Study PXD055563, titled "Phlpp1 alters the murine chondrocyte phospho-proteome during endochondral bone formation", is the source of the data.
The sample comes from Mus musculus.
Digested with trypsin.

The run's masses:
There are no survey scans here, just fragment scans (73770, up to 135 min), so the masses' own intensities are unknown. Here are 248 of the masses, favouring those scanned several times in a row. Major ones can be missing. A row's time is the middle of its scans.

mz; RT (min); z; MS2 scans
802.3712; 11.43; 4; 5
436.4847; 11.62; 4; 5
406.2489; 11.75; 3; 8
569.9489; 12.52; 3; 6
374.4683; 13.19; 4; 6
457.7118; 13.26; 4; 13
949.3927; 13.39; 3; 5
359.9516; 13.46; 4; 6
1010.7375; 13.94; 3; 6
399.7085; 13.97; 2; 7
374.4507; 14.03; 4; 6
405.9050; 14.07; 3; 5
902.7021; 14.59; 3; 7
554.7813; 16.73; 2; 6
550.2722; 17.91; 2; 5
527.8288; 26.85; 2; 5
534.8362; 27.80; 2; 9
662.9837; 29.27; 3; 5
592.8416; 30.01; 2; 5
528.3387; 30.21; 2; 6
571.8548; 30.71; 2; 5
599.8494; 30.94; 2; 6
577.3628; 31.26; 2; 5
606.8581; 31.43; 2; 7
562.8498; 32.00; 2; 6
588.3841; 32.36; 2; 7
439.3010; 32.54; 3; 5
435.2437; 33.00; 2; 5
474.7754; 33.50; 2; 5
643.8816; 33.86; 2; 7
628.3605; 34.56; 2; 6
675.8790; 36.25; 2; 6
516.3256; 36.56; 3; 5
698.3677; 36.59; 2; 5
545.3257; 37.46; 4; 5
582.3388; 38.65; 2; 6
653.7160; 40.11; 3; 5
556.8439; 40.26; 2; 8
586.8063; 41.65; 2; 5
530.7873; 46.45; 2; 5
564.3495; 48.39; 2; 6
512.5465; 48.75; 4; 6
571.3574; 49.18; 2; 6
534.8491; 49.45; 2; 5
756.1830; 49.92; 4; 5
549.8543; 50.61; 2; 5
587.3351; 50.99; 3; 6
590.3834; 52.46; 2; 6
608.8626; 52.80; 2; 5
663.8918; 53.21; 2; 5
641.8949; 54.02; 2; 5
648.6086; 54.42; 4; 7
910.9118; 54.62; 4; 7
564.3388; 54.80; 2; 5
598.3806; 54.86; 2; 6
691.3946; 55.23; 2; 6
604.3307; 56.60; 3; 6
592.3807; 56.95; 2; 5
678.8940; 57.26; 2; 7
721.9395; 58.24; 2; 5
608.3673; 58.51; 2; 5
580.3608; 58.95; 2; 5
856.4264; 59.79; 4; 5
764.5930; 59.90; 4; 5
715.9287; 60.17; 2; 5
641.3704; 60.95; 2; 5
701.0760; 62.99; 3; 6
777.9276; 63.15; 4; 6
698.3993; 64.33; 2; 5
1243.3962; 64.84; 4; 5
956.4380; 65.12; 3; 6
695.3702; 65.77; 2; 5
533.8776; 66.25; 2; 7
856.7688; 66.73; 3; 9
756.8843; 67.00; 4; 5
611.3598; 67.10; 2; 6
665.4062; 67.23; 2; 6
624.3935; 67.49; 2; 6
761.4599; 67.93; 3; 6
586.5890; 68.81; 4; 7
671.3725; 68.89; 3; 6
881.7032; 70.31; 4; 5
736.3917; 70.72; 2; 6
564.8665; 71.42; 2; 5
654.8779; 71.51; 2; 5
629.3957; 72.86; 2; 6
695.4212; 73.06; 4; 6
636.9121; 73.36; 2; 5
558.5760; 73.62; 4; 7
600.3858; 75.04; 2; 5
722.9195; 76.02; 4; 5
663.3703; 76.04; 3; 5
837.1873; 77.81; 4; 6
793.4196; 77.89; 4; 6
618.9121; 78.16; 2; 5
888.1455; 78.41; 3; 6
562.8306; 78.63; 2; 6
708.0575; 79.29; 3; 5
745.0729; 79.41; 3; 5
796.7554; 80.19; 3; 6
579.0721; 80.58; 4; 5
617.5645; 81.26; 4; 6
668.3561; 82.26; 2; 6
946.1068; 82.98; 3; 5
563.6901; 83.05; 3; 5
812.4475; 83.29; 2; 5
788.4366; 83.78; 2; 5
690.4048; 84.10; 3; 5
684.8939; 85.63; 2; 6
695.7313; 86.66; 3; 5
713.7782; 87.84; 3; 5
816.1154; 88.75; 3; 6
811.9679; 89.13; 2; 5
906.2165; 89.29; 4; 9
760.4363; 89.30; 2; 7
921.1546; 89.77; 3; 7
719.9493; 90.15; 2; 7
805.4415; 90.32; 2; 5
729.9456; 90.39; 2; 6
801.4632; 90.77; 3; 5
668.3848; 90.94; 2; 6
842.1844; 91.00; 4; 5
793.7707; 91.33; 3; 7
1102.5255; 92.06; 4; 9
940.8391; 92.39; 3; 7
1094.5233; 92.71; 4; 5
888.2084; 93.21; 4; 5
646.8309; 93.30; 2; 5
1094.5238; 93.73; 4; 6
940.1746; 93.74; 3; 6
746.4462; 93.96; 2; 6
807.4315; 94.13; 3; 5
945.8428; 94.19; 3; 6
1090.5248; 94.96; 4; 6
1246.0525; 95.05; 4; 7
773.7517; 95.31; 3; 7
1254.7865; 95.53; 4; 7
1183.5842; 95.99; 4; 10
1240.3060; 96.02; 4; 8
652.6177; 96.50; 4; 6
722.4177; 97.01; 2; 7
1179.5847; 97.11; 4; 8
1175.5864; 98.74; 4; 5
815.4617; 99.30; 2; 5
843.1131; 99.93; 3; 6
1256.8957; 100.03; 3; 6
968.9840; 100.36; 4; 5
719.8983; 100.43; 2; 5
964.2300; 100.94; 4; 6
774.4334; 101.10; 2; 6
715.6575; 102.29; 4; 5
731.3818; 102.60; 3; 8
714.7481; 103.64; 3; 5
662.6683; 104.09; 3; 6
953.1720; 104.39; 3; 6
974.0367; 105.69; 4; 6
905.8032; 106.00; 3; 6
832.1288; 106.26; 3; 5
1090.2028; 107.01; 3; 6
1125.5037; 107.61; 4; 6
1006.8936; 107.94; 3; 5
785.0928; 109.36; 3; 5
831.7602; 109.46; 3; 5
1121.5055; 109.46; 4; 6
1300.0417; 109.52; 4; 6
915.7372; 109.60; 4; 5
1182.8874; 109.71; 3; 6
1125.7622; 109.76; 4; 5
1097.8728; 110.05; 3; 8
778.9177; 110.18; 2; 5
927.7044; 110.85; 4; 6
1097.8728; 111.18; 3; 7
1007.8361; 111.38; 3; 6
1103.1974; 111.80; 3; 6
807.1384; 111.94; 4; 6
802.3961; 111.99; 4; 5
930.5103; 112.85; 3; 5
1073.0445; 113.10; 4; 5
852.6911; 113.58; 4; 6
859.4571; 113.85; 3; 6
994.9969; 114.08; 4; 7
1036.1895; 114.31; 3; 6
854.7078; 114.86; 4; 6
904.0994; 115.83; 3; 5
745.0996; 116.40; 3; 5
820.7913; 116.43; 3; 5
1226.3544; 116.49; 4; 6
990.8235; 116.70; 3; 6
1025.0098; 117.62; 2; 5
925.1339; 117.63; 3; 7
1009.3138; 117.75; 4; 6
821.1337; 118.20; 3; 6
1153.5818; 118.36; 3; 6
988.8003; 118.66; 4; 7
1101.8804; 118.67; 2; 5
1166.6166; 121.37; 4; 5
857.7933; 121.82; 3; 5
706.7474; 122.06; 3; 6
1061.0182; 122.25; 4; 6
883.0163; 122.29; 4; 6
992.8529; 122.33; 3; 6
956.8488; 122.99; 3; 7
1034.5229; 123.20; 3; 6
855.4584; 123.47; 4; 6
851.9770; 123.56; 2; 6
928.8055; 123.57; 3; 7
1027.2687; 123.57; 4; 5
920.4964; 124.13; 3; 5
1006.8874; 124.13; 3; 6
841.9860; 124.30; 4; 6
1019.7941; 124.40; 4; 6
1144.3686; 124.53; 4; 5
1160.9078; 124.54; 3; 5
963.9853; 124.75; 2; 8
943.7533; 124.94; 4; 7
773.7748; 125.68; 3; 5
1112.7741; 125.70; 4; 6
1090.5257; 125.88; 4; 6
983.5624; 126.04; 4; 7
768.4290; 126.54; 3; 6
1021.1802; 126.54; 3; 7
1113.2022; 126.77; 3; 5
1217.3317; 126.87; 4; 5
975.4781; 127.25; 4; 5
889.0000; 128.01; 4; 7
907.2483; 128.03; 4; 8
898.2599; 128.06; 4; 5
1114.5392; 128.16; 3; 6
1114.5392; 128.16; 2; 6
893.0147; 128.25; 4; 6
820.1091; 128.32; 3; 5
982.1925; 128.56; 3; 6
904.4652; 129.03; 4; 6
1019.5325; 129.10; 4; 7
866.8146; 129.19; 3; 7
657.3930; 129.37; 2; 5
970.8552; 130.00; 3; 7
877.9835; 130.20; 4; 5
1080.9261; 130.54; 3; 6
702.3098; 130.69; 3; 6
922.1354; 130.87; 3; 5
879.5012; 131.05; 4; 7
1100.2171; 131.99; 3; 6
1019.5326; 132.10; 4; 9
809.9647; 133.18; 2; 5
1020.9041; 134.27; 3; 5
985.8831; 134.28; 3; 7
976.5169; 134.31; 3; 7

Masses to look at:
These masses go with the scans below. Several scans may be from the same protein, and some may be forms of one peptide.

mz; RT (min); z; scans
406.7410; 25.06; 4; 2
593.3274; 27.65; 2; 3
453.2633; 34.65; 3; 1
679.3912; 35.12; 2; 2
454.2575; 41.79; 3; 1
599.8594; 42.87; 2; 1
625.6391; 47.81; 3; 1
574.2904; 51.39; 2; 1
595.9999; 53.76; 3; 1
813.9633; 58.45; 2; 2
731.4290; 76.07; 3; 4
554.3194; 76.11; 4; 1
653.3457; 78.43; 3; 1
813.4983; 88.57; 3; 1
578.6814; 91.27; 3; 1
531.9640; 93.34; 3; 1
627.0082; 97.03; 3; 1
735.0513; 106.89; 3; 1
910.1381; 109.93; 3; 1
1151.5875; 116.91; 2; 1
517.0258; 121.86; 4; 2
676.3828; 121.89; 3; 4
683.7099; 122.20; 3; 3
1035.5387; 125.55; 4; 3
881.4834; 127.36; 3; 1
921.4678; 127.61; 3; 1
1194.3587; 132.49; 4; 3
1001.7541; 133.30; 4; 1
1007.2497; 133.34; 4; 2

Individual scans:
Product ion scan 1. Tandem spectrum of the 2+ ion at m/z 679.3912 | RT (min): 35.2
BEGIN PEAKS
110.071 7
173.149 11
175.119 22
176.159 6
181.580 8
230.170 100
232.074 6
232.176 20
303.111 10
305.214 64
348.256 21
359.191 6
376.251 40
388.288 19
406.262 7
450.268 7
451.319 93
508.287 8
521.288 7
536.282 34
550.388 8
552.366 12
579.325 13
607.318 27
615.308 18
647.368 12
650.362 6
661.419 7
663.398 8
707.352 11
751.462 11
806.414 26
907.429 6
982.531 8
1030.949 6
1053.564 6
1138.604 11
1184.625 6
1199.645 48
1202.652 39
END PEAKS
Annotation: y1 +K[+304.2071] = 451.319, y2 +T = 552.366, y4 +AQ = 751.462, y6 +C[+57.0215]A = 982.531, b1 +[+304.2071]-A = 376.251, b2 +C[+57.0215] = 536.282, b3 +A = 607.318, b5 +AQ = 806.414, y3-NH3 = 663.398, a1 = 348.256, a2 = 508.287, a3 = 579.325, int(C[+57.0215]AA) = 303.111, cleaved tag = 305.214
Assignment: [+304.2071]-AC[+57.0215]AAQTK[+304.2071] (confidence 0.98)
From: 26S proteasome regulatory subunit 6A (Psmc3, O88685)

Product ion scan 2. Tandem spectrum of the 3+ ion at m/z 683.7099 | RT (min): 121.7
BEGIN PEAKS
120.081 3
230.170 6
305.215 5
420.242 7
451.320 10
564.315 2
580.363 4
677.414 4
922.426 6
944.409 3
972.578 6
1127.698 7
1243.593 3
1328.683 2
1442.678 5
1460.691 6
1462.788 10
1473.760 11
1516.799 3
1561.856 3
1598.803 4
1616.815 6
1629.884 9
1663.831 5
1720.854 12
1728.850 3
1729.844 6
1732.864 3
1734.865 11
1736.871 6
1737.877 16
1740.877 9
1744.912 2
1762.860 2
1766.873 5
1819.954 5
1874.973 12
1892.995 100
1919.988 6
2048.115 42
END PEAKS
Annotation: y1 +K[+304.2071] = 451.320, y2 +E = 580.363, y10 = 1516.799, y11 +I = 1629.884, b1 +[+304.2071]-D = 420.242, b5 = 944.409, b8 +VLS = 1243.593, b11 +LLE = 1598.803, cleaved tag = 305.215
Assignment: [+304.2071]-DIC[+57.0215]NDVLSLLEK[+304.2071], carrying a sodium ion in place of a proton (+21.982 Da) at an undetermined site (confidence 0.40)
From: 14-3-3 protein zeta/delta (Ywhaz, P63101), if the peptide is right

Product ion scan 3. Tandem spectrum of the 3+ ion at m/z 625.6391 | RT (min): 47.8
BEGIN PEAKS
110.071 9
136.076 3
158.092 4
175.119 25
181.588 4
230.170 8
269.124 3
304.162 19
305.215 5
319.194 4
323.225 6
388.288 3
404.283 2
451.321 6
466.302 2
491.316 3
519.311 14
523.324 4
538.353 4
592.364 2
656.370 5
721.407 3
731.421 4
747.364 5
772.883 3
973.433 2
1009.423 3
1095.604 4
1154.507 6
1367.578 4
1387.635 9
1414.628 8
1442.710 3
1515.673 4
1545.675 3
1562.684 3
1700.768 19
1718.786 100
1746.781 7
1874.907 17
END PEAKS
Annotation: y1 +R = 175.119, y2 +E = 304.162, y6 = 747.364, y10 = 1154.507, b2 +[+304.2071]-SV = 491.316, b3 +T = 592.364, b4 +E = 721.407, b11 = 1442.710, y1-NH3 = 158.092, y9-NH3 = 1009.423, y12-NH3 = 1367.578, parent = 1874.907, cleaved tag = 305.215
Assignment: [+304.2071]-SVTEQGAELSNEER + a sodium ion in place of a proton (+21.982 Da) (site open) (confidence 0.90)
From: 14-3-3 protein zeta/delta (Ywhaz, P63101)

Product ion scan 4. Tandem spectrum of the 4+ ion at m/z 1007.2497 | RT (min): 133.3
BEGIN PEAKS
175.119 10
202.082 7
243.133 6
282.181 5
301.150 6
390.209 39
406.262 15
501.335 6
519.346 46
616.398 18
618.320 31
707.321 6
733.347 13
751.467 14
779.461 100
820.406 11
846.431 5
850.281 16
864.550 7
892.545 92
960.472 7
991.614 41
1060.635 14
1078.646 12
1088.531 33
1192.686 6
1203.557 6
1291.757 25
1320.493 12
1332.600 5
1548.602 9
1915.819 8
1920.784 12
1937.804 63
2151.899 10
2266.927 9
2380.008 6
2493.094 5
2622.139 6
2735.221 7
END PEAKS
Annotation: y1 +R = 175.119, y3 +SQ = 390.209, y5 +LD = 618.320, y6 +D = 733.347, y7 +I = 846.431, y8 +N = 960.472, y10 +GA = 1088.531, y11 +D = 1203.557, y12 +E = 1332.600, y17 = 1937.804, y19 +VD = 2151.899, y20 +D = 2266.927, y21 +L = 2380.008, y22 +L = 2493.094, y23 +E = 2622.139, y24 +I = 2735.221, b1 +[+304.2071]-T = 406.262, b2 +L = 519.346, b3 +P = 616.398, b4 +Y = 779.461, b5 +L = 892.545, b6 +V = 991.614, b7 +S = 1078.646, b8 +N = 1192.686, b9 +V = 1291.757, y5-NH3^2 = 301.150, y17-NH3 = 1920.784, b2-H2O = 501.335, b7-H2O = 1060.635, a4 = 751.467, a5 = 864.550, int(SN) = 202.082, int(IE) = 243.133
Assignment: [+304.2071]-TLPYLVSNVIELLDVDPNDQEEDGANIDLDSQR + a sodium ion in place of a proton (+21.982 Da) (site open) (confidence 0.90)
From: 26S proteasome regulatory subunit 6A (Psmc3, O88685)

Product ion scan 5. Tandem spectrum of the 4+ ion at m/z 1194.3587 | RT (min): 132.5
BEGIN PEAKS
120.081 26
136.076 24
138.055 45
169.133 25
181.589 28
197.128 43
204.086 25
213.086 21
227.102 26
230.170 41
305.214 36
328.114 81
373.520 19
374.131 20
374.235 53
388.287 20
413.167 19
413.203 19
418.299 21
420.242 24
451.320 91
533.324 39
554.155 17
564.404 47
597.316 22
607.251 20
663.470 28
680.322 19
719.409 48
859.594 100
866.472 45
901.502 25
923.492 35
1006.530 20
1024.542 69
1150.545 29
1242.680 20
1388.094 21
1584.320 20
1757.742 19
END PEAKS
Annotation: y1 +K[+304.2071] = 451.320, y2 +I = 564.404, y3 +V = 663.470, y5 +PV = 859.594, b1 +[+304.2071]-D = 420.242, b2 +I = 533.324, b3 +W = 719.409, b4 +F = 866.472, b5 +G = 923.492, b6 +T = 1024.542, b6-H2O = 1006.530, int(VP-CO) = 169.133, int(VP) = 197.128, int(PD) = 213.086, int(PE) = 227.102, int(PDD) = 328.114, int(SDGN) = 374.131, int(PEGE) = 413.167, F immonium = 120.081, Y immonium = 136.076, cleaved tag = 305.214
Assignment: [+304.2071]-DIWFGTPEGEFVSM[+15.9949]GVISDGNSYGVPDDLLYSFPVVIK[+304.2071] (confidence 0.90)
From: Malate dehydrogenase, cytoplasmic (Mdh1, P14152)

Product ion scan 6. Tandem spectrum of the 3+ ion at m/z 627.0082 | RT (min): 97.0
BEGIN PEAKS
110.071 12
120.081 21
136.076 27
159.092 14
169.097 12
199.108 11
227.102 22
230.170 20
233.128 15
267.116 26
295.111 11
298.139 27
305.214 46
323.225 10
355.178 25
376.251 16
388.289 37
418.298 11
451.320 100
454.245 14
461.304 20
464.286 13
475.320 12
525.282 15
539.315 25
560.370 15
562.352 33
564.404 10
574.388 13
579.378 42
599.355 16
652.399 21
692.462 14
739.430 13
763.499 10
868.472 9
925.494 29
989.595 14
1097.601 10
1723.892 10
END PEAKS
Annotation: y1 +K[+304.2071] = 451.320, y2 +Q = 579.378, y3 +L = 692.462, y4 +A = 763.499, y6 +PE = 989.595, b2 +MY = 295.111, y2-NH3 = 562.352, a2 = 267.116, int(APE) = 298.139, int(PAW) = 355.178, int(PAWV) = 454.245, int(PAWVA) = 525.282, Y immonium = 136.076, W immonium = 159.092, cleaved tag = 305.214
Assignment: MYAPAWVAPEALQK[+304.2071] (confidence 0.90)
From: Scaffold protein ILK (Ilk, O55222)

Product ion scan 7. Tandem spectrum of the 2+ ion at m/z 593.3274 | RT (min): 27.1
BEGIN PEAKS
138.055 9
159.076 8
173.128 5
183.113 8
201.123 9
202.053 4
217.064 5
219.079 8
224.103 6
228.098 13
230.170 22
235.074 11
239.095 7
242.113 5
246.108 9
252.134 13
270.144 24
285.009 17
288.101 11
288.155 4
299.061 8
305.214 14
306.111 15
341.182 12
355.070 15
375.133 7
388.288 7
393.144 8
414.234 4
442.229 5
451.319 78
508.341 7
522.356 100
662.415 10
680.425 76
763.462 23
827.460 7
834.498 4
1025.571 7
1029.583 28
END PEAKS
Annotation: y1 +K[+304.2071] = 451.319, y2 +A = 522.356, y4 +SA = 680.425, y5 +M[+15.9949] = 827.460, y5^2 = 414.234, b2 +LS = 201.123, b3 +S = 288.155, y4-H2O = 662.415, y5-CH4SO = 763.462, y6-CH4SO = 834.498, b2-H2O = 183.113, b3-H2O = 270.144, b4-H2O = 341.182, b5-CH4SO = 442.229, a2 = 173.128, int(SA) = 159.076, int(M[+15.9949]S-H2O) = 217.064, int(AM[+15.9949]) = 219.079, int(SSA-H2O) = 228.098, int(M[+15.9949]S) = 235.074, int(SSA) = 246.108, int(SAM[+15.9949]-H2O) = 288.101, int(SAM[+15.9949]) = 306.111, int(SSAM[+15.9949]) = 393.144, cleaved tag = 305.214
Assignment: LSSAM[+15.9949]SAAK[+304.2071] (confidence 0.99)
From: Malate dehydrogenase, cytoplasmic (Mdh1, P14152)

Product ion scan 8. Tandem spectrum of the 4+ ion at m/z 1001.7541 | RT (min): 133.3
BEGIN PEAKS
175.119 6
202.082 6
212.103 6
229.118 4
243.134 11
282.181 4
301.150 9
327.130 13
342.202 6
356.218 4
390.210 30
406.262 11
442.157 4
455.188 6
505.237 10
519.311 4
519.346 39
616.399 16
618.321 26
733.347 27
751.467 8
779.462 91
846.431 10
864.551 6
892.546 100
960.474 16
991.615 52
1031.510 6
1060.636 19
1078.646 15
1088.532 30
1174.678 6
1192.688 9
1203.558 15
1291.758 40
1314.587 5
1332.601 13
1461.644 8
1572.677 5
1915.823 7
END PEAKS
Relative to scan 4, the neutral mass is about 21.98 Da lighter. Shared peaks include that scan's y3, y5, y6, y7, y8, y10, y11 and y12. Moved by the same mass: that scan's y17 to 1915.823.
Annotation: y1 +R = 175.119, y3 +SQ = 390.210, y4 +D = 505.237, y5 +L = 618.321, y6 +D = 733.347, y7 +I = 846.431, y8 +N = 960.474, y9 +A = 1031.510, y10 +G = 1088.532, y11 +D = 1203.558, y12 +E = 1332.601, y13 +E = 1461.644, y17 = 1915.823, b1 +[+304.2071]-T = 406.262, b2 +L = 519.346, b3 +P = 616.399, b4 +Y = 779.462, b5 +L = 892.546, b6 +V = 991.615, b7 +S = 1078.646, b8 +N = 1192.688, b9 +V = 1291.758, y5-NH3^2 = 301.150, y12-H2O = 1314.587, y14-NH3 = 1572.677, b7-H2O = 1060.636, b8-H2O = 1174.678, a4 = 751.467, a5 = 864.551, int(SN) = 202.082, int(PN) = 212.103, int(LD) = 229.118, int(IE) = 243.134, int(DPN) = 327.130, int(VIE) = 342.202, int(IEL) = 356.218, int(DPND) = 442.157, int(PNDQ) = 455.188
Assignment: [+304.2071]-TLPYLVSNVIELLDVDPNDQEEDGANIDLDSQR (confidence 0.99)
From: 26S proteasome regulatory subunit 6A (Psmc3, O88685)

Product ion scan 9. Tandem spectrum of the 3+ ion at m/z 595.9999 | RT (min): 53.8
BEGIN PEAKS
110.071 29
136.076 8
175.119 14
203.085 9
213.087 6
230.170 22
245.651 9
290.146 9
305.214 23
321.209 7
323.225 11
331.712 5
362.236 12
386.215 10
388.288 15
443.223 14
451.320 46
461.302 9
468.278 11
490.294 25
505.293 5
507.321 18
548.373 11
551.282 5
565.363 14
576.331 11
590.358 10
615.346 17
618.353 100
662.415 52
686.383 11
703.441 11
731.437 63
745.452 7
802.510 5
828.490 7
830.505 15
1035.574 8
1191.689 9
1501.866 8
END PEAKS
Annotation: y1 +K[+304.2071] = 451.320, y2 +N = 565.363, y3 +P = 662.415, y3^2 = 331.712, b1 +[+304.2071]-G = 362.236, b2 +Q = 490.294, b3 +Q = 618.353, b4 +L = 731.437, b5 +V = 830.505, y4-CH4SO = 745.452, a3 = 590.358, a4 = 703.441, a5 = 802.510, cleaved tag = 305.214
Assignment: [+304.2071]-GQQLVM[+15.9949]M[+15.9949]PNK[+304.2071] (confidence 0.99)
From: Eukaryotic peptide chain release factor GTP-binding subunit ERF3A (Gspt1, Q8R050) (or a close relative)

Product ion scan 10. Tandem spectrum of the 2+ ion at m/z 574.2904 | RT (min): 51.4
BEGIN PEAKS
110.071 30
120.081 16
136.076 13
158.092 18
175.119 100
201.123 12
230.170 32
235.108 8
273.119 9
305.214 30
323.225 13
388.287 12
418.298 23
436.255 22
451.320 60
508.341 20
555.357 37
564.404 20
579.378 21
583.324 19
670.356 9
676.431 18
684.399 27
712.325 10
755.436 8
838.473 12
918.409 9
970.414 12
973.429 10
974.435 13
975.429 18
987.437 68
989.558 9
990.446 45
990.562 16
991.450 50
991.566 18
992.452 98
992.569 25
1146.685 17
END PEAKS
Annotation: y1 +R = 175.119, y6 = 712.325, b1 +[+304.2071]-M = 436.255, b2 +F = 583.324, b3 +S = 670.356, y1-NH3 = 158.092, y2-NH3 = 273.119, F immonium = 120.081, cleaved tag = 305.214
Assignment: [+304.2071]-MFSSTDR (confidence 0.98)
From: N-terminal kinase-like protein (Scyl1, Q9EQC5)
Apparently also in the isolation window: [+304.2071]-IHEATGMPAGK[+304.2071], 3+, precursor 574.00. Ions: y1 = 451.320, y2 = 508.341, b2 = 555.357, y3 = 579.378, y4 = 676.431, b3 = 684.399, b4 = 755.436

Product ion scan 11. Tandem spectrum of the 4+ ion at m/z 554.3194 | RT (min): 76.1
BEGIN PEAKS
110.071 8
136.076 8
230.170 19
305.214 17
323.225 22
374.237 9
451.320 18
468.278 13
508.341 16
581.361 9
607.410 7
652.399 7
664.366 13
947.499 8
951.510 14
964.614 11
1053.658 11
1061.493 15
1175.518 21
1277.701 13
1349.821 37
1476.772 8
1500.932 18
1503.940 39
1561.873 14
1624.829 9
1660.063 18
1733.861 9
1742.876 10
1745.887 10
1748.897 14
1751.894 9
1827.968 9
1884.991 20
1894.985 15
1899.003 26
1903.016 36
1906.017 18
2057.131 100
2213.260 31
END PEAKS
Annotation: y1 +K[+304.2071] = 451.320, b1 +[+304.2071]-Y = 468.278, b2 +L = 581.361, b3 +A = 652.399, Y immonium = 136.076, cleaved tag = 305.214
Assignment: [+304.2071]-YLAEVAAGDDK[+304.2071]K[+304.2071] with a sodium ion in place of a proton (+21.982 Da); the site is not settled (confidence 0.40)
From: 14-3-3 protein zeta/delta (Ywhaz, P63101), if the peptide is right

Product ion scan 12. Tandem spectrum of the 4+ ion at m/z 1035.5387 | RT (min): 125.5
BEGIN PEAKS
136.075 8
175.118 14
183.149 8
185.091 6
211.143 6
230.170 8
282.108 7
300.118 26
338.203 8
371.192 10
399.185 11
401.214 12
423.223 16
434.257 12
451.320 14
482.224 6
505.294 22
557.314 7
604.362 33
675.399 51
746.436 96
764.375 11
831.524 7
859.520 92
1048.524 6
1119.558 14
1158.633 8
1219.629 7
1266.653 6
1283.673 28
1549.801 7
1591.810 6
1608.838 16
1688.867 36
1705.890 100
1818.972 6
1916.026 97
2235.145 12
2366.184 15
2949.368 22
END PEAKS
Annotation: y1 +R = 175.118, y3 +PE = 401.214, y4 +R = 557.314, y10 = 1283.673, y13 +PLD = 1608.838, y14 +P = 1705.890, y15 +L = 1818.972, y16 +P = 1916.026, y19 +GFD = 2235.145, y20 +M = 2366.184, b1 +[+304.2071]-E = 434.257, b2 +A = 505.294, b3 +V = 604.362, b4 +A = 675.399, b5 +A = 746.436, b6 +L = 859.520, b9 +PSD = 1158.633, y10-NH3 = 1266.653, y13-NH3 = 1591.810, y14-NH3 = 1688.867, a6 = 831.524, int(LP-CO) = 183.149, int(PS) = 185.091, int(LP) = 211.143, int(PSD-H2O) = 282.108, int(PSD) = 300.118, int(PSDV) = 399.185, int(DPLP) = 423.223, Y immonium = 136.075
Assignment: [+304.2071]-EAVAALPSDVTTQSVMGFDPLPPLDTIYSYVRPER (confidence 0.99)
From: Ribosome quality control complex subunit TCF25 (Tcf25, Q8R3L2)

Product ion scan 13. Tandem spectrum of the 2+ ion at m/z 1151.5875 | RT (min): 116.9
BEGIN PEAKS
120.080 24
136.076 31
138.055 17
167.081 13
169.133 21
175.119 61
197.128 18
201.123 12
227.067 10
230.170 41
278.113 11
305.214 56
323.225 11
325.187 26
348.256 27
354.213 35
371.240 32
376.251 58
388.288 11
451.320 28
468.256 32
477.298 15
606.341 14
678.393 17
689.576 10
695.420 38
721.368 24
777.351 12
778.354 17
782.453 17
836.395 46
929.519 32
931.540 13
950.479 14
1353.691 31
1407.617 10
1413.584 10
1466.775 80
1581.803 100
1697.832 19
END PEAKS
Annotation: y1 +R = 175.119, y3 +PV = 371.240, y6 +PLN = 695.420, y7 +S = 782.453, y8 +F = 929.519, y11 +YNF = 1353.691, y12 +I = 1466.775, y13 +D = 1581.803, b1 +[+304.2071]-A = 376.251, b2 +T = 477.298, b3 +E = 606.341, b4 +N[+0.9840] = 721.368, b5 +D = 836.395, y3-NH3 = 354.213, y4-NH3 = 468.256, y6-NH3 = 678.393, a1 = 348.256, int(PV-CO) = 169.133, int(PV) = 197.128, int(YN) = 278.113, int(PLN) = 325.187, F immonium = 120.080, Y immonium = 136.076, cleaved tag = 305.214
Assignment: [+304.2071]-ATEN[+0.9840]DIYNFFSPLNPVR (confidence 0.99)
From: Heterogeneous nuclear ribonucleoprotein F (Hnrnpf, Q9Z2X1) (or a close relative)

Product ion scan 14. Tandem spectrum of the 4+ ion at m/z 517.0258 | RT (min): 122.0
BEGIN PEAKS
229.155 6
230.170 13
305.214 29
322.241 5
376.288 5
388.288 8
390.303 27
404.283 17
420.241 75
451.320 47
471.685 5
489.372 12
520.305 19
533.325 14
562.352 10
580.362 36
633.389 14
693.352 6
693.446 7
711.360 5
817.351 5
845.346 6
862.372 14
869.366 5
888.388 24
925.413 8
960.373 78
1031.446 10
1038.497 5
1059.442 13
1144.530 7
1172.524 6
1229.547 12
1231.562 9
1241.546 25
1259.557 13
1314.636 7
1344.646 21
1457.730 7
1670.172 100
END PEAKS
Annotation: y1 +K[+304.2071] = 451.320, y2 +E = 580.362, y3 +L = 693.446, b1 +[+304.2071]-D = 420.241, b2 +I = 533.325, b3 +C[+57.0215] = 693.352, b5 +ND[+37.9469] = 960.373, b6 +V = 1059.442, b7 +L = 1172.524, b8 +S = 1259.557, y2-H2O = 562.352, b8-H2O = 1241.546, a6 = 1031.446, a7 = 1144.530, a8 = 1231.562, cleaved tag = 305.214
Assignment: [+304.2071]-DIC[+57.0215]NDVLSLLEK[+304.2071] with a calcium ion in place of two protons (+37.947 Da) (unlocalised) (confidence 0.90)
From: 14-3-3 protein zeta/delta (Ywhaz, P63101)

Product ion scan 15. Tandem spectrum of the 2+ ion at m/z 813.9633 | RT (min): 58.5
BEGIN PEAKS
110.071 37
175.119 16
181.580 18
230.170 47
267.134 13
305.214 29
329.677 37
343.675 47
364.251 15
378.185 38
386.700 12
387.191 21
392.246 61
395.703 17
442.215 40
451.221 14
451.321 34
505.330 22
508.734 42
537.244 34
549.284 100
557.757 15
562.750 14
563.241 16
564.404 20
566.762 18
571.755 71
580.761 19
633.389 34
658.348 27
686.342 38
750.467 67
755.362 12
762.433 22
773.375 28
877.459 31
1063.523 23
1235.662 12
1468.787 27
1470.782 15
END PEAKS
Annotation: y1 +K[+304.2071] = 451.321, y2 +L = 564.404, y4 +GE = 750.467, b1 +[+304.2071]-S = 392.246, b2 +I = 505.330, b3 +Q = 633.389, b4 +E = 762.433, b5 +N[+0.9840] = 877.459, b7 +GE = 1063.523, a1 = 364.251, cleaved tag = 305.214
Assignment: [+304.2071]-SIQEN[+0.9840]GELK[+304.2071] (confidence 0.99)
From: UDP-glucuronic acid decarboxylase 1 (Uxs1, Q91XL3)

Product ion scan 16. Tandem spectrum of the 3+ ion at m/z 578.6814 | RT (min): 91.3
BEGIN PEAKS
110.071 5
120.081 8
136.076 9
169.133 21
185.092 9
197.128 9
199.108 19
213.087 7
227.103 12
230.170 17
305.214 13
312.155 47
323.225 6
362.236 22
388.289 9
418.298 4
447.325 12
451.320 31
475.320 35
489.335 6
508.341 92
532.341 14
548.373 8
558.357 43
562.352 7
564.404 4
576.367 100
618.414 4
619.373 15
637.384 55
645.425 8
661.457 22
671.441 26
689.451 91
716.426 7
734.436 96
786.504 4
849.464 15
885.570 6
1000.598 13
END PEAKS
Annotation: y1 +K[+304.2071] = 451.320, y2 +G = 508.341, y3 +E = 637.384, y4 +P = 734.436, y5 +D = 849.464, b1 +[+304.2071]-G = 362.236, b2 +I = 475.320, b3 +T = 576.367, b4 +L = 689.451, b5 +P = 786.504, b6 +V = 885.570, b7 +D = 1000.598, y3-H2O = 619.373, y4-H2O = 716.426, b3-H2O = 558.357, b4-H2O = 671.441, a2 = 447.325, a3 = 548.373, a4 = 661.457, int(PV-CO) = 169.133, int(DP-CO) = 185.092, int(PV) = 197.128, int(PE-CO) = 199.108, int(DP) = 213.087, int(PE) = 227.103, int(PVD) = 312.155, cleaved tag = 305.214
Assignment: [+304.2071]-GITLPVDPEGK[+304.2071] (confidence 0.99)
From: Heterogeneous nuclear ribonucleoprotein F (Hnrnpf, Q9Z2X1)

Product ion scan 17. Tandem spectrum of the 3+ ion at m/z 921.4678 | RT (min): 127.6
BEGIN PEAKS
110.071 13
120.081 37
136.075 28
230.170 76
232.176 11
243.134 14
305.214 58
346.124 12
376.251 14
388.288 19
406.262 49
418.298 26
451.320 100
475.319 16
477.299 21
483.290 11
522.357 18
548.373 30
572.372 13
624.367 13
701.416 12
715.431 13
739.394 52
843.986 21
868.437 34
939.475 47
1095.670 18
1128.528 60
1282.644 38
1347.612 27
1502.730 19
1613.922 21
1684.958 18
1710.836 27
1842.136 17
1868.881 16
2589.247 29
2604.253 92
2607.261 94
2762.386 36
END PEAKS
Annotation: y1 +K[+304.2071] = 451.320, y3 +SY = 701.416, y8 = 1282.644, y12 = 1710.836, b1 +[+304.2071]-T = 406.262, b2 +A = 477.299, b3 +F = 624.367, b4 +D = 739.394, b5 +E = 868.437, b6 +A = 939.475, parent = 2762.386, F immonium = 120.081, Y immonium = 136.075, cleaved tag = 305.214
Assignment: [+304.2071]-TAFDEAIAELDTLSEESYK[+304.2071] with a sodium ion in place of a proton (+21.982 Da); the site is not settled (confidence 0.90)
From: 14-3-3 protein zeta/delta (Ywhaz, P63101)

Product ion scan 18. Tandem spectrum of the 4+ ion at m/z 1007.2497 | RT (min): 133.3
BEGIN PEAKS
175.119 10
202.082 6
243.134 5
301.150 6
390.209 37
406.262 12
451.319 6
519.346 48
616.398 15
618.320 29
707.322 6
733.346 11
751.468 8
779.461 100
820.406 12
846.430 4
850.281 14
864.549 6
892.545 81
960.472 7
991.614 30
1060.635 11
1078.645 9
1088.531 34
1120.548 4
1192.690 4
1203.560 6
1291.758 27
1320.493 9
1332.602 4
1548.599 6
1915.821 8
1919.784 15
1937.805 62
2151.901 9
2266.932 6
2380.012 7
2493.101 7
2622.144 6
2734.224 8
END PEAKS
Same precursor as scan 4 and at about the same time. A modification may sit on another residue here, which would move the fragments between the two sites. Shared peaks include that scan's y11, y12, y17, y19, y20, y21, y22 and y23.
Annotation: y1 +R = 175.119, y3 +SQ = 390.209, y5 +LD = 618.320, y6 +D = 733.346, y7 +I = 846.430, y8 +N = 960.472, y10 +GA = 1088.531, y11 +D = 1203.560, y12 +E = 1332.602, y17 = 1937.805, y19 +VD = 2151.901, y20 +D = 2266.932, y21 +L = 2380.012, y22 +L = 2493.101, y23 +E = 2622.144, b1 +[+304.2071]-T = 406.262, b2 +L = 519.346, b3 +P = 616.398, b4 +Y = 779.461, b5 +L = 892.545, b6 +V = 991.614, b7 +S = 1078.645, b8 +N = 1192.690, b9 +V = 1291.758, y5-NH3^2 = 301.150, y17-H2O = 1919.784, b7-H2O = 1060.635, a4 = 751.468, a5 = 864.549, int(SN) = 202.082, int(IE) = 243.134
Assignment: [+304.2071]-TLPYLVSNVIELLDVDPNDQEEDGANIDLDSQR and a sodium ion in place of a proton (+21.982 Da), position not fixed by the fragments (confidence 0.90)
From: 26S proteasome regulatory subunit 6A (Psmc3, O88685)

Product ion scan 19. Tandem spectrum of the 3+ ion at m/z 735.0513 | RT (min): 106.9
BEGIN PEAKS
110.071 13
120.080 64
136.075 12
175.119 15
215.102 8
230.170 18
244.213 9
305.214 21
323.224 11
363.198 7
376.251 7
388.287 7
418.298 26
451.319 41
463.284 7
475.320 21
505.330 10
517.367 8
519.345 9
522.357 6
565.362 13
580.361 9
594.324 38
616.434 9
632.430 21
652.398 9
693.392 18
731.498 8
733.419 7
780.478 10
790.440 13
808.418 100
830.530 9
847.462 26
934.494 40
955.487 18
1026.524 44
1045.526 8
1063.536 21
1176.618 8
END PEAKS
Annotation: y1 +R = 175.119, y3 +ST = 363.198, y7 = 733.419, y8 +G = 790.440, y9 +G = 847.462, y10 +S = 934.494, y11 +E = 1063.536, y12 +L = 1176.618, b2 +[+304.2071]-TG = 463.284, b3 +M = 594.324, b4 +V = 693.392, b5 +D = 808.418, b6 +F = 955.487, b7 +A = 1026.524, y11-H2O = 1045.526, int(VD) = 215.102, F immonium = 120.080, cleaved tag = 305.214
Assignment: [+304.2071]-TGMVDFALESGGGSILSTR selected as M+1 (confidence 0.99)
From: SUN domain-containing protein 1 (Sun1, Q9D666)

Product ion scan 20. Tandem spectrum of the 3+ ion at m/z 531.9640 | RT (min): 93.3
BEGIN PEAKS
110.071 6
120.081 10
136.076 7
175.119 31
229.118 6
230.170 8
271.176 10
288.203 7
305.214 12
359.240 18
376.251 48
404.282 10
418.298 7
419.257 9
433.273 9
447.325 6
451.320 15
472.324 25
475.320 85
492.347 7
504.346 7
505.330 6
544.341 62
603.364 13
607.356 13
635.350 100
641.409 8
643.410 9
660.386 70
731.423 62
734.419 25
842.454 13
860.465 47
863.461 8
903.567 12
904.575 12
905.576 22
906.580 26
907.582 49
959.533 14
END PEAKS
Annotation: y1 +R = 175.119, y2 +L = 288.203, y3 +A = 359.240, y4 +I = 472.324, y5 +M = 603.364, y6 +G = 660.386, y7 +A = 731.423, y8 +E = 860.465, y9 +V = 959.533, b1 +[+304.2071]-A = 376.251, b2 +V = 475.320, b3 +C[+57.0215] = 635.350, b4 +V = 734.419, b5 +E = 863.461, y2-NH3 = 271.176, y8-H2O = 842.454, a2 = 447.325, a3 = 607.356, int(VE) = 229.118, cleaved tag = 305.214
Assignment: [+304.2071]-AVC[+57.0215]VEAGMIALR (confidence 0.99)
From: 26S proteasome regulatory subunit 6A (Psmc3, O88685)

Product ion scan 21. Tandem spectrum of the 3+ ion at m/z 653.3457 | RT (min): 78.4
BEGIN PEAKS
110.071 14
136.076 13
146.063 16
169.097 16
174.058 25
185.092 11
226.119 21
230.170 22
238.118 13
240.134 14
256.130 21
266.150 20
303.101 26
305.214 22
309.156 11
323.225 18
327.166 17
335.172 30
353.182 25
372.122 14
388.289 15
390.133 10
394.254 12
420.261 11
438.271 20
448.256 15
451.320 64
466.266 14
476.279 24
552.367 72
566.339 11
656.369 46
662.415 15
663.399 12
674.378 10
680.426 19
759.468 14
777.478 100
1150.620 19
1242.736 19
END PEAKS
Annotation: y1 +K[+304.2071] = 451.320, y2 +T = 552.367, y3 +Q = 680.426, y4 +P = 777.478, y9 = 1242.736, b1 +[+42.0106]-M = 174.058, b2 +E = 303.101, b3 +S = 390.133, y3-H2O = 662.415, y3-NH3 = 663.399, y4-H2O = 759.468, b3-H2O = 372.122, a1 = 146.063, int(PA) = 169.097, int(SP) = 185.092, int(PQ) = 226.119, int(SPA-H2O) = 238.118, int(PAA) = 240.134, int(SPA) = 256.130, int(PPA) = 266.150, int(PQT-H2O) = 309.156, int(PQT) = 327.166, int(ASPP) = 353.182, int(PPASL) = 466.266, cleaved tag = 305.214
Assignment: [+42.0106]-MESPAASPPASLPQTK[+304.2071] (confidence 0.99)
From: Dual specificity mitogen-activated protein kinase kinase 3 (Map2k3, O09110)

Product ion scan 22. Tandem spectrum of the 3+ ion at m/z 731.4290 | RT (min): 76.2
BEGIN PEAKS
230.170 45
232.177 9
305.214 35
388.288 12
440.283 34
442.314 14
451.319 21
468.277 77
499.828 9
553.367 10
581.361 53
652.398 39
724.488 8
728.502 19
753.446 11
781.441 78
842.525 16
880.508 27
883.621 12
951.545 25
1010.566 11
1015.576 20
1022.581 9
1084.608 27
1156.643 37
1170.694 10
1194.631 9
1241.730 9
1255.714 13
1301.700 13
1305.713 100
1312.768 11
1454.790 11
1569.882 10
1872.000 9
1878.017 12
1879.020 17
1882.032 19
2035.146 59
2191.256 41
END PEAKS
Annotation: y1 +K[+304.2071] = 451.319, y2 +K[+304.2071] = 883.621, y2^2 = 442.314, y3^2 +D = 499.828, y5 +GD = 1170.694, y6 +A = 1241.730, y7 +A = 1312.768, b1 +[+304.2071]-Y = 468.277, b2 +L = 581.361, b3 +A = 652.398, b4 +E = 781.441, b5 +V = 880.508, b6 +A = 951.545, b7 +A = 1022.581, b9 +GD = 1194.631, a1 = 440.283, a2 = 553.367, a4 = 753.446, cleaved tag = 305.214
Assignment: [+304.2071]-YLAEVAAGDDK[+304.2071]K[+304.2071] (confidence 0.99)
From: 14-3-3 protein zeta/delta (Ywhaz, P63101)

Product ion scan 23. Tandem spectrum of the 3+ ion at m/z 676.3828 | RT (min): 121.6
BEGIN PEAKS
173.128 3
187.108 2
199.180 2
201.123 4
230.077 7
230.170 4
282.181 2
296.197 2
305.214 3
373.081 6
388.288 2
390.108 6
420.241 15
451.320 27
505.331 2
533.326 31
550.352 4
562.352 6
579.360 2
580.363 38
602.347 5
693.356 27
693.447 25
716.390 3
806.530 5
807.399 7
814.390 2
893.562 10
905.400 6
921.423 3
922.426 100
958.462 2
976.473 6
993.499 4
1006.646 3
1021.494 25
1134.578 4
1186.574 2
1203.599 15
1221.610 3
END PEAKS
Relative to scan 14, this peptide measures about 37.95 Da lighter. Recurring here: scan 14's b1, b2, b3, y1, y2 and y3. Shifted by that mass: scan 14's b5 to 922.426, b6 to 1021.494, b7 to 1134.578, b8 to 1221.610.
Annotation: y1 +K[+304.2071] = 451.320, y2 +E = 580.363, y3 +L = 693.447, y4 +L = 806.530, y5 +S = 893.562, y6 +L = 1006.646, b1 +[+304.2071]-D = 420.241, b2 +I = 533.326, b3 +C[+57.0215] = 693.356, b4 +N = 807.399, b5 +D = 922.426, b6 +V = 1021.494, b7 +L = 1134.578, b8 +S = 1221.610, y2-H2O = 562.352, b5-NH3 = 905.400, b8-H2O = 1203.599, a2 = 505.331, a6 = 993.499, int(LS-CO) = 173.128, int(LS) = 201.123, int(ND) = 230.077, int(C[+57.0215]ND) = 390.108, cleaved tag = 305.214
Assignment: [+304.2071]-DIC[+57.0215]NDVLSLLEK[+304.2071] (confidence 0.99)
From: 14-3-3 protein zeta/delta (Ywhaz, P63101)

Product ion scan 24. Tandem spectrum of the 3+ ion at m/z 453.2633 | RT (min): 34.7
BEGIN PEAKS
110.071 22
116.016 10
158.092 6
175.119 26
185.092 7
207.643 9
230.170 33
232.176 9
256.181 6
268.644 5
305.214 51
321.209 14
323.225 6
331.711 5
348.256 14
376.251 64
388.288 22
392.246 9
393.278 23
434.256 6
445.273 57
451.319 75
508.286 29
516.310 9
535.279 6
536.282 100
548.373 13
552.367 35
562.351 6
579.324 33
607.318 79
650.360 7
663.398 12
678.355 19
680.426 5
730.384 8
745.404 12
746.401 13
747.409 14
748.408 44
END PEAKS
The same neutral mass as scan 1, at another charge. Shared peaks include scan 1's b1, b2, b3, y1 and y2.
Annotation: y1 +K[+304.2071] = 451.319, y2 +T = 552.367, y3 +Q = 680.426, b1 +[+304.2071]-A = 376.251, b2 +C[+57.0215] = 536.282, b3 +A = 607.318, b4 +A = 678.355, y3-NH3 = 663.398, y3-H2O^2 = 331.711, a1 = 348.256, a2 = 508.286, a3 = 579.324, a4 = 650.360, cleaved tag = 305.214
Assignment: [+304.2071]-AC[+57.0215]AAQTK[+304.2071] (confidence 0.99)
From: 26S proteasome regulatory subunit 6A (Psmc3, O88685)

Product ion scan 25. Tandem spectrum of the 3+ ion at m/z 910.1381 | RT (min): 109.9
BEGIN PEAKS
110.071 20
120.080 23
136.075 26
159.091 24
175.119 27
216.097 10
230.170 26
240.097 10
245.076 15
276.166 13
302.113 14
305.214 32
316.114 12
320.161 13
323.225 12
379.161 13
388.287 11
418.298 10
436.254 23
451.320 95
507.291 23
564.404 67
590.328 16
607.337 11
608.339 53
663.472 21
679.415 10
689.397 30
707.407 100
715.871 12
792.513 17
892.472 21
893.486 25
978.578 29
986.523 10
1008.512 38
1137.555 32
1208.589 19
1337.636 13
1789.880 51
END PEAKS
Annotation: y1 +K[+304.2071] = 451.320, y2 +L = 564.404, y3 +V = 663.472, y4 +E = 792.513, y6 +GE = 978.578, b1 +[+304.2071]-M = 436.254, b2 +A = 507.291, b3 +T = 608.339, b4 +V = 707.407, b5 +W = 893.486, b6 +D = 1008.512, b7 +E = 1137.555, b8 +A = 1208.589, b9 +E = 1337.636, b3-H2O = 590.328, b4-H2O = 689.397, a4 = 679.415, int(DE) = 245.076, int(WD) = 302.113, int(DEA) = 316.114, W immonium = 159.091, cleaved tag = 305.214
Assignment: [+304.2071]-MATVWDEAEQDGIGEEVLK[+304.2071] (confidence 0.99)
From: 26S proteasome regulatory subunit 6A (Psmc3, O88685)

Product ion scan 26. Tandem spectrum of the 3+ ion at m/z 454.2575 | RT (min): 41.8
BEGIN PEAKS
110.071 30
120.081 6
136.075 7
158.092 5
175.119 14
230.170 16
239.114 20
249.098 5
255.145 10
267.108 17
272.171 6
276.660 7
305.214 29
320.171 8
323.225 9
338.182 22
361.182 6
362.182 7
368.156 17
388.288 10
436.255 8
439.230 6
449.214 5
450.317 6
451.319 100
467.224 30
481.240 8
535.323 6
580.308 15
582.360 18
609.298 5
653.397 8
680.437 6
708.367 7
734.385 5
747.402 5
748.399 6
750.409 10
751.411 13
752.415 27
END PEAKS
Annotation: y1 +K[+304.2071] = 451.319, y2 +M = 582.360, y3 +A = 653.397, b3 +VTH = 338.182, b4 +E = 467.224, b5 +L = 580.308, b6 +Q = 708.367, b3-H2O = 320.171, b4-H2O = 449.214, a4 = 439.230, int(TH) = 239.114, int(HE-H2O) = 249.098, int(HE) = 267.108, int(THE) = 368.156, int(THEL) = 481.240, H immonium = 110.071, cleaved tag = 305.214
Assignment: VTHELQAMK[+304.2071] (confidence 0.99)
From: 26S proteasome regulatory subunit 6A (Psmc3, O88685)

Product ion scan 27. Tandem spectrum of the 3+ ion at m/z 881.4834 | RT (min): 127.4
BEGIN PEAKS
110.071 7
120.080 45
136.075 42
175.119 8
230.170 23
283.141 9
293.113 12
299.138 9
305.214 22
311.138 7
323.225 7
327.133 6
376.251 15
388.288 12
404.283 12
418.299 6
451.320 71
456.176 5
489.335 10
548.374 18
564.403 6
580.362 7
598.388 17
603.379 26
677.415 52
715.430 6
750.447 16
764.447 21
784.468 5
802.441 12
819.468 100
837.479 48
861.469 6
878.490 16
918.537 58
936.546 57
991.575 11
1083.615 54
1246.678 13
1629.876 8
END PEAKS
Annotation: y1 +K[+304.2071] = 451.320, y2 +E = 580.362, y3 +P = 677.415, y4 +S = 764.447, y5 +N = 878.490, y6 +L = 991.575, b1 +[+304.2071]-A = 376.251, b2 +L = 489.335, b3 +N = 603.379, b4 +F = 750.447, b5 +S = 837.479, b6 +V = 936.546, b7 +F = 1083.615, b8 +Y = 1246.678, y5-NH3 = 861.469, b5-H2O = 819.468, b6-H2O = 918.537, int(YE) = 293.113, int(YY-CO) = 299.138, int(FY) = 311.138, int(YY) = 327.133, int(YYE) = 456.176, F immonium = 120.080, Y immonium = 136.075, cleaved tag = 305.214
Assignment: [+304.2071]-ALNFSVFYYEILNSPEK[+304.2071] (confidence 0.99)
From: 14-3-3 protein zeta/delta (Ywhaz, P63101) (or a close relative)

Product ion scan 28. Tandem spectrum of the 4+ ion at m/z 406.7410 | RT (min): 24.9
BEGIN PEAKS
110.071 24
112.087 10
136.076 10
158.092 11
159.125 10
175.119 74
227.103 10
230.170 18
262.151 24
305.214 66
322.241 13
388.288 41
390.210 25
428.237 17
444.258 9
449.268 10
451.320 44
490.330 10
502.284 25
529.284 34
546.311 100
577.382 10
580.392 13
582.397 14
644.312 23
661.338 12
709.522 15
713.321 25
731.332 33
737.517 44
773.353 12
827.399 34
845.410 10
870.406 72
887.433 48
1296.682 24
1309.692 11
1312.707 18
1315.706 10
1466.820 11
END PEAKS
Annotation: y1 +R = 175.119, y4 +TNR = 546.311, y5 +D = 661.338, y7 +PE = 887.433, b1 +[+304.2071]-K[+304.2071] = 737.517, y1-NH3 = 158.092, y3-NH3 = 428.237, y4-NH3 = 529.284, y5-NH3 = 644.312, y6-NH3 = 773.353, y7-NH3 = 870.406, a1 = 709.522, int(PE) = 227.103, int(PEDTNR) = 713.321, R-NH3 immonium = 112.087, cleaved tag = 305.214
Assignment: [+304.2071]-K[+304.2071]PEDTNRR (confidence 0.99)
From: Scaffold protein ILK (Ilk, O55222)

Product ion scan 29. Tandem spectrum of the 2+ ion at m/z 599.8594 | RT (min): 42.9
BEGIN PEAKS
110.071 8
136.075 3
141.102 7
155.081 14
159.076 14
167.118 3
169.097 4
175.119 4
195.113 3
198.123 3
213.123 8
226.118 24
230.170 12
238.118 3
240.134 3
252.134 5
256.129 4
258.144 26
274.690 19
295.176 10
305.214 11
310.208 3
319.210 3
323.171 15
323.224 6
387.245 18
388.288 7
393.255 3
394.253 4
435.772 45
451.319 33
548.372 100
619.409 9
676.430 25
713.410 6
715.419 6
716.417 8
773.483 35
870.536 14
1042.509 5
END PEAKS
Annotation: y1 +K[+304.2071] = 451.319, y2 +P = 548.372, y3 +A = 619.409, y4 +G = 676.430, y5 +P = 773.483, y5^2 = 387.245, y6 +P = 870.536, y6^2 = 435.772, b2 +SA = 159.076, b3 +V = 258.144, b3-H2O = 240.134, int(AP-CO) = 141.102, int(PG) = 155.081, int(PP-CO) = 167.118, int(AP) = 169.097, int(PP) = 195.113, int(PGA) = 226.118, int(PPG) = 252.134, int(APPG) = 323.171, cleaved tag = 305.214
Assignment: SAVAPPGAPK[+304.2071] (confidence 0.99)
From: Eukaryotic peptide chain release factor GTP-binding subunit ERF3A (Gspt1, Q8R050)

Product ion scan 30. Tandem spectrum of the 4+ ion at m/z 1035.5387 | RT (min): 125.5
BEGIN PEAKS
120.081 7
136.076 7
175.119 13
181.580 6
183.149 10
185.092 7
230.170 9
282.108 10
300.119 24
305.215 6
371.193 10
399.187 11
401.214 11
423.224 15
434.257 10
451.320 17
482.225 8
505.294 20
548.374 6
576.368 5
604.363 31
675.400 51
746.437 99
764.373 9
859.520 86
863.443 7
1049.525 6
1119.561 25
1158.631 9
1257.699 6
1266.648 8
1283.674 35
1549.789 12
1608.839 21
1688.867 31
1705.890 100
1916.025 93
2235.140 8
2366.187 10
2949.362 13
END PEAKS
The same precursor as scan 12 and at about the same time. The peaks in common include scan 12's y1, y3, y10, y13, y14, y16, y19 and y20.
Annotation: y1 +R = 175.119, y3 +PE = 401.214, y10 = 1283.674, y13 +PLD = 1608.839, y14 +P = 1705.890, y16 +PL = 1916.025, y19 +GFD = 2235.140, y20 +M = 2366.187, b1 +[+304.2071]-E = 434.257, b2 +A = 505.294, b3 +V = 604.363, b4 +A = 675.400, b5 +A = 746.437, b6 +L = 859.520, b9 +PSD = 1158.631, b10 +V = 1257.699, y10-NH3 = 1266.648, y14-NH3 = 1688.867, a3 = 576.368, int(PS) = 185.092, int(PSD-H2O) = 282.108, int(PSD) = 300.119, int(PSDV) = 399.187, int(DPLP) = 423.224, F immonium = 120.081, Y immonium = 136.076, cleaved tag = 305.215
Assignment: [+304.2071]-EAVAALPSDVTTQSVMGFDPLPPLDTIYSYVRPER (confidence 0.90)
From: Ribosome quality control complex subunit TCF25 (Tcf25, Q8R3L2)

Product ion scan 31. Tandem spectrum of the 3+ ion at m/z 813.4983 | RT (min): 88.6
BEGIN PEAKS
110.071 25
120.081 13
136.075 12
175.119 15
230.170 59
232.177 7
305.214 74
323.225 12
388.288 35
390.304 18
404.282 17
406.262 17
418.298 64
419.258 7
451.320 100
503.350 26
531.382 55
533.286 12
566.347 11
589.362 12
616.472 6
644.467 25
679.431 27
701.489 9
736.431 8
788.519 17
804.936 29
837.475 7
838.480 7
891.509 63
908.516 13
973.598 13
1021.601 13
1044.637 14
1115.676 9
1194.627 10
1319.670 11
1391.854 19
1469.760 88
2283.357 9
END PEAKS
Annotation: y1 +K[+304.2071] = 451.320, y2 +D = 566.347, y3 +L = 679.431, y5 +PD = 891.509, b1 +[+304.2071]-L = 418.298, b2 +L = 531.382, b3 +I = 644.467, b4 +G = 701.489, b5 +S = 788.519, b7 +AN = 973.598, b8 +A = 1044.637, b9 +A = 1115.676, a1 = 390.304, a3 = 616.472, cleaved tag = 305.214
Assignment: [+304.2071]-LLIGSANAAK[+304.2071]PDLDK[+304.2071] (confidence 0.99)
From: Mitochondrial import receptor subunit TOM70 (Tomm70, Q9CZW5)

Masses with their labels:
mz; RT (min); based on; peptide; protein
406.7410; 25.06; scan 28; [+304.2071]-K[+304.2071]PEDTNRR; Ilk
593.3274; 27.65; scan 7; LSSAM[+15.9949]SAAK[+304.2071]; Mdh1
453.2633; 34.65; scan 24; [+304.2071]-AC[+57.0215]AAQTK[+304.2071]; Psmc3
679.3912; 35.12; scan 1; [+304.2071]-AC[+57.0215]AAQTK[+304.2071]; Psmc3
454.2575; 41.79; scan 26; VTHELQAMK[+304.2071]; Psmc3
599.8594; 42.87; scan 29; SAVAPPGAPK[+304.2071]; Gspt1
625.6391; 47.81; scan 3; [+304.2071]-SVTEQGAELSNEER with a sodium ion in place of a proton (+21.982 Da) (unlocalised); Ywhaz
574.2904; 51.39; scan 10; [+304.2071]-MFSSTDR; Scyl1
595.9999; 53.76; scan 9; [+304.2071]-GQQLVM[+15.9949]M[+15.9949]PNK[+304.2071]; Gspt1 (or a close relative)
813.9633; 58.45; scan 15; [+304.2071]-SIQEN[+0.9840]GELK[+304.2071]; Uxs1
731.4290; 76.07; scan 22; [+304.2071]-YLAEVAAGDDK[+304.2071]K[+304.2071]; Ywhaz
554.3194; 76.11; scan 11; [+304.2071]-YLAEVAAGDDK[+304.2071]K[+304.2071] + a sodium ion in place of a proton (+21.982 Da) (site open) (only a guess); Ywhaz, if the peptide is right
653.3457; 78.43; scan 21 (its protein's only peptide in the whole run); [+42.0106]-MESPAASPPASLPQTK[+304.2071]; Map2k3 (rests on one peptide)
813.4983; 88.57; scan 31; [+304.2071]-LLIGSANAAK[+304.2071]PDLDK[+304.2071]; Tomm70
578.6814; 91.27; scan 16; [+304.2071]-GITLPVDPEGK[+304.2071]; Hnrnpf
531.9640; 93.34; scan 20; [+304.2071]-AVC[+57.0215]VEAGMIALR; Psmc3
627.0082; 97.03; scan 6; MYAPAWVAPEALQK[+304.2071]; Ilk
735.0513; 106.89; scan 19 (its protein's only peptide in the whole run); [+304.2071]-TGMVDFALESGGGSILSTR selected as M+1; Sun1 (rests on one peptide)
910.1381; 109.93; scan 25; [+304.2071]-MATVWDEAEQDGIGEEVLK[+304.2071]; Psmc3
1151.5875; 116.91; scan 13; [+304.2071]-ATEN[+0.9840]DIYNFFSPLNPVR; Hnrnpf (or a close relative)
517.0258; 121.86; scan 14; [+304.2071]-DIC[+57.0215]NDVLSLLEK[+304.2071] and a calcium ion in place of two protons (+37.947 Da), position not fixed by the fragments; Ywhaz
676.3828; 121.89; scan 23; [+304.2071]-DIC[+57.0215]NDVLSLLEK[+304.2071]; Ywhaz
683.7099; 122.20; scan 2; [+304.2071]-DIC[+57.0215]NDVLSLLEK[+304.2071] with a sodium ion in place of a proton (+21.982 Da); the site is not settled (only a guess); Ywhaz, if the peptide is right
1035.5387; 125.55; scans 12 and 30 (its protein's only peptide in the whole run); [+304.2071]-EAVAALPSDVTTQSVMGFDPLPPLDTIYSYVRPER; Tcf25 (rests on one peptide)
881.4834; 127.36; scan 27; [+304.2071]-ALNFSVFYYEILNSPEK[+304.2071]; Ywhaz (or a close relative)
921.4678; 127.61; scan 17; [+304.2071]-TAFDEAIAELDTLSEESYK[+304.2071] plus a sodium ion in place of a proton (+21.982 Da), site not determined; Ywhaz
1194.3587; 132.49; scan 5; [+304.2071]-DIWFGTPEGEFVSM[+15.9949]GVISDGNSYGVPDDLLYSFPVVIK[+304.2071]; Mdh1
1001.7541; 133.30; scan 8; [+304.2071]-TLPYLVSNVIELLDVDPNDQEEDGANIDLDSQR; Psmc3
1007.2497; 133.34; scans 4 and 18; [+304.2071]-TLPYLVSNVIELLDVDPNDQEEDGANIDLDSQR, carrying a sodium ion in place of a proton (+21.982 Da) at an undetermined site; Psmc3

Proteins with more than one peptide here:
- Scans 1, 4, 8, 18, 20, 24, 25 and 26: 5 peptides of 26S proteasome regulatory subunit 6A (Psmc3, O88685). These scans cover residues 20-38, 65-73, 88-120, 242-248 and 401-412 of its 442 residues.
- Scans 3, 14, 17, 22, 23 and 27: 5 peptides of 14-3-3 protein zeta/delta (Ywhaz, P63101). These scans cover residues 28-41, 92-103, 128-139, 171-187 and 194-212 of its 245 residues. 1 of the peptides could also come from a close relative. Scans 2 and 11 may belong here too.
- Scans 5 and 7: 2 peptides of Malate dehydrogenase, cytoplasmic (Mdh1, P14152). These scans cover residues 240-248 and 256-293 of its 334 residues.
- Scans 6 and 28: 2 peptides of Scaffold protein ILK (Ilk, O55222). These scans cover residues 350-371 of its 452 residues.
- Scans 9 and 29: 2 peptides of Eukaryotic peptide chain release factor GTP-binding subunit ERF3A (Gspt1, Q8R050). These scans cover residues 199-208 and 466-475 of its 636 residues. 1 of the peptides could also come from a close relative.
- Scans 13 and 16: 2 peptides of Heterogeneous nuclear ribonucleoprotein F (Hnrnpf, Q9Z2X1). These scans cover residues 140-150 and 300-316 of its 415 residues. 1 of the peptides could also come from a close relative.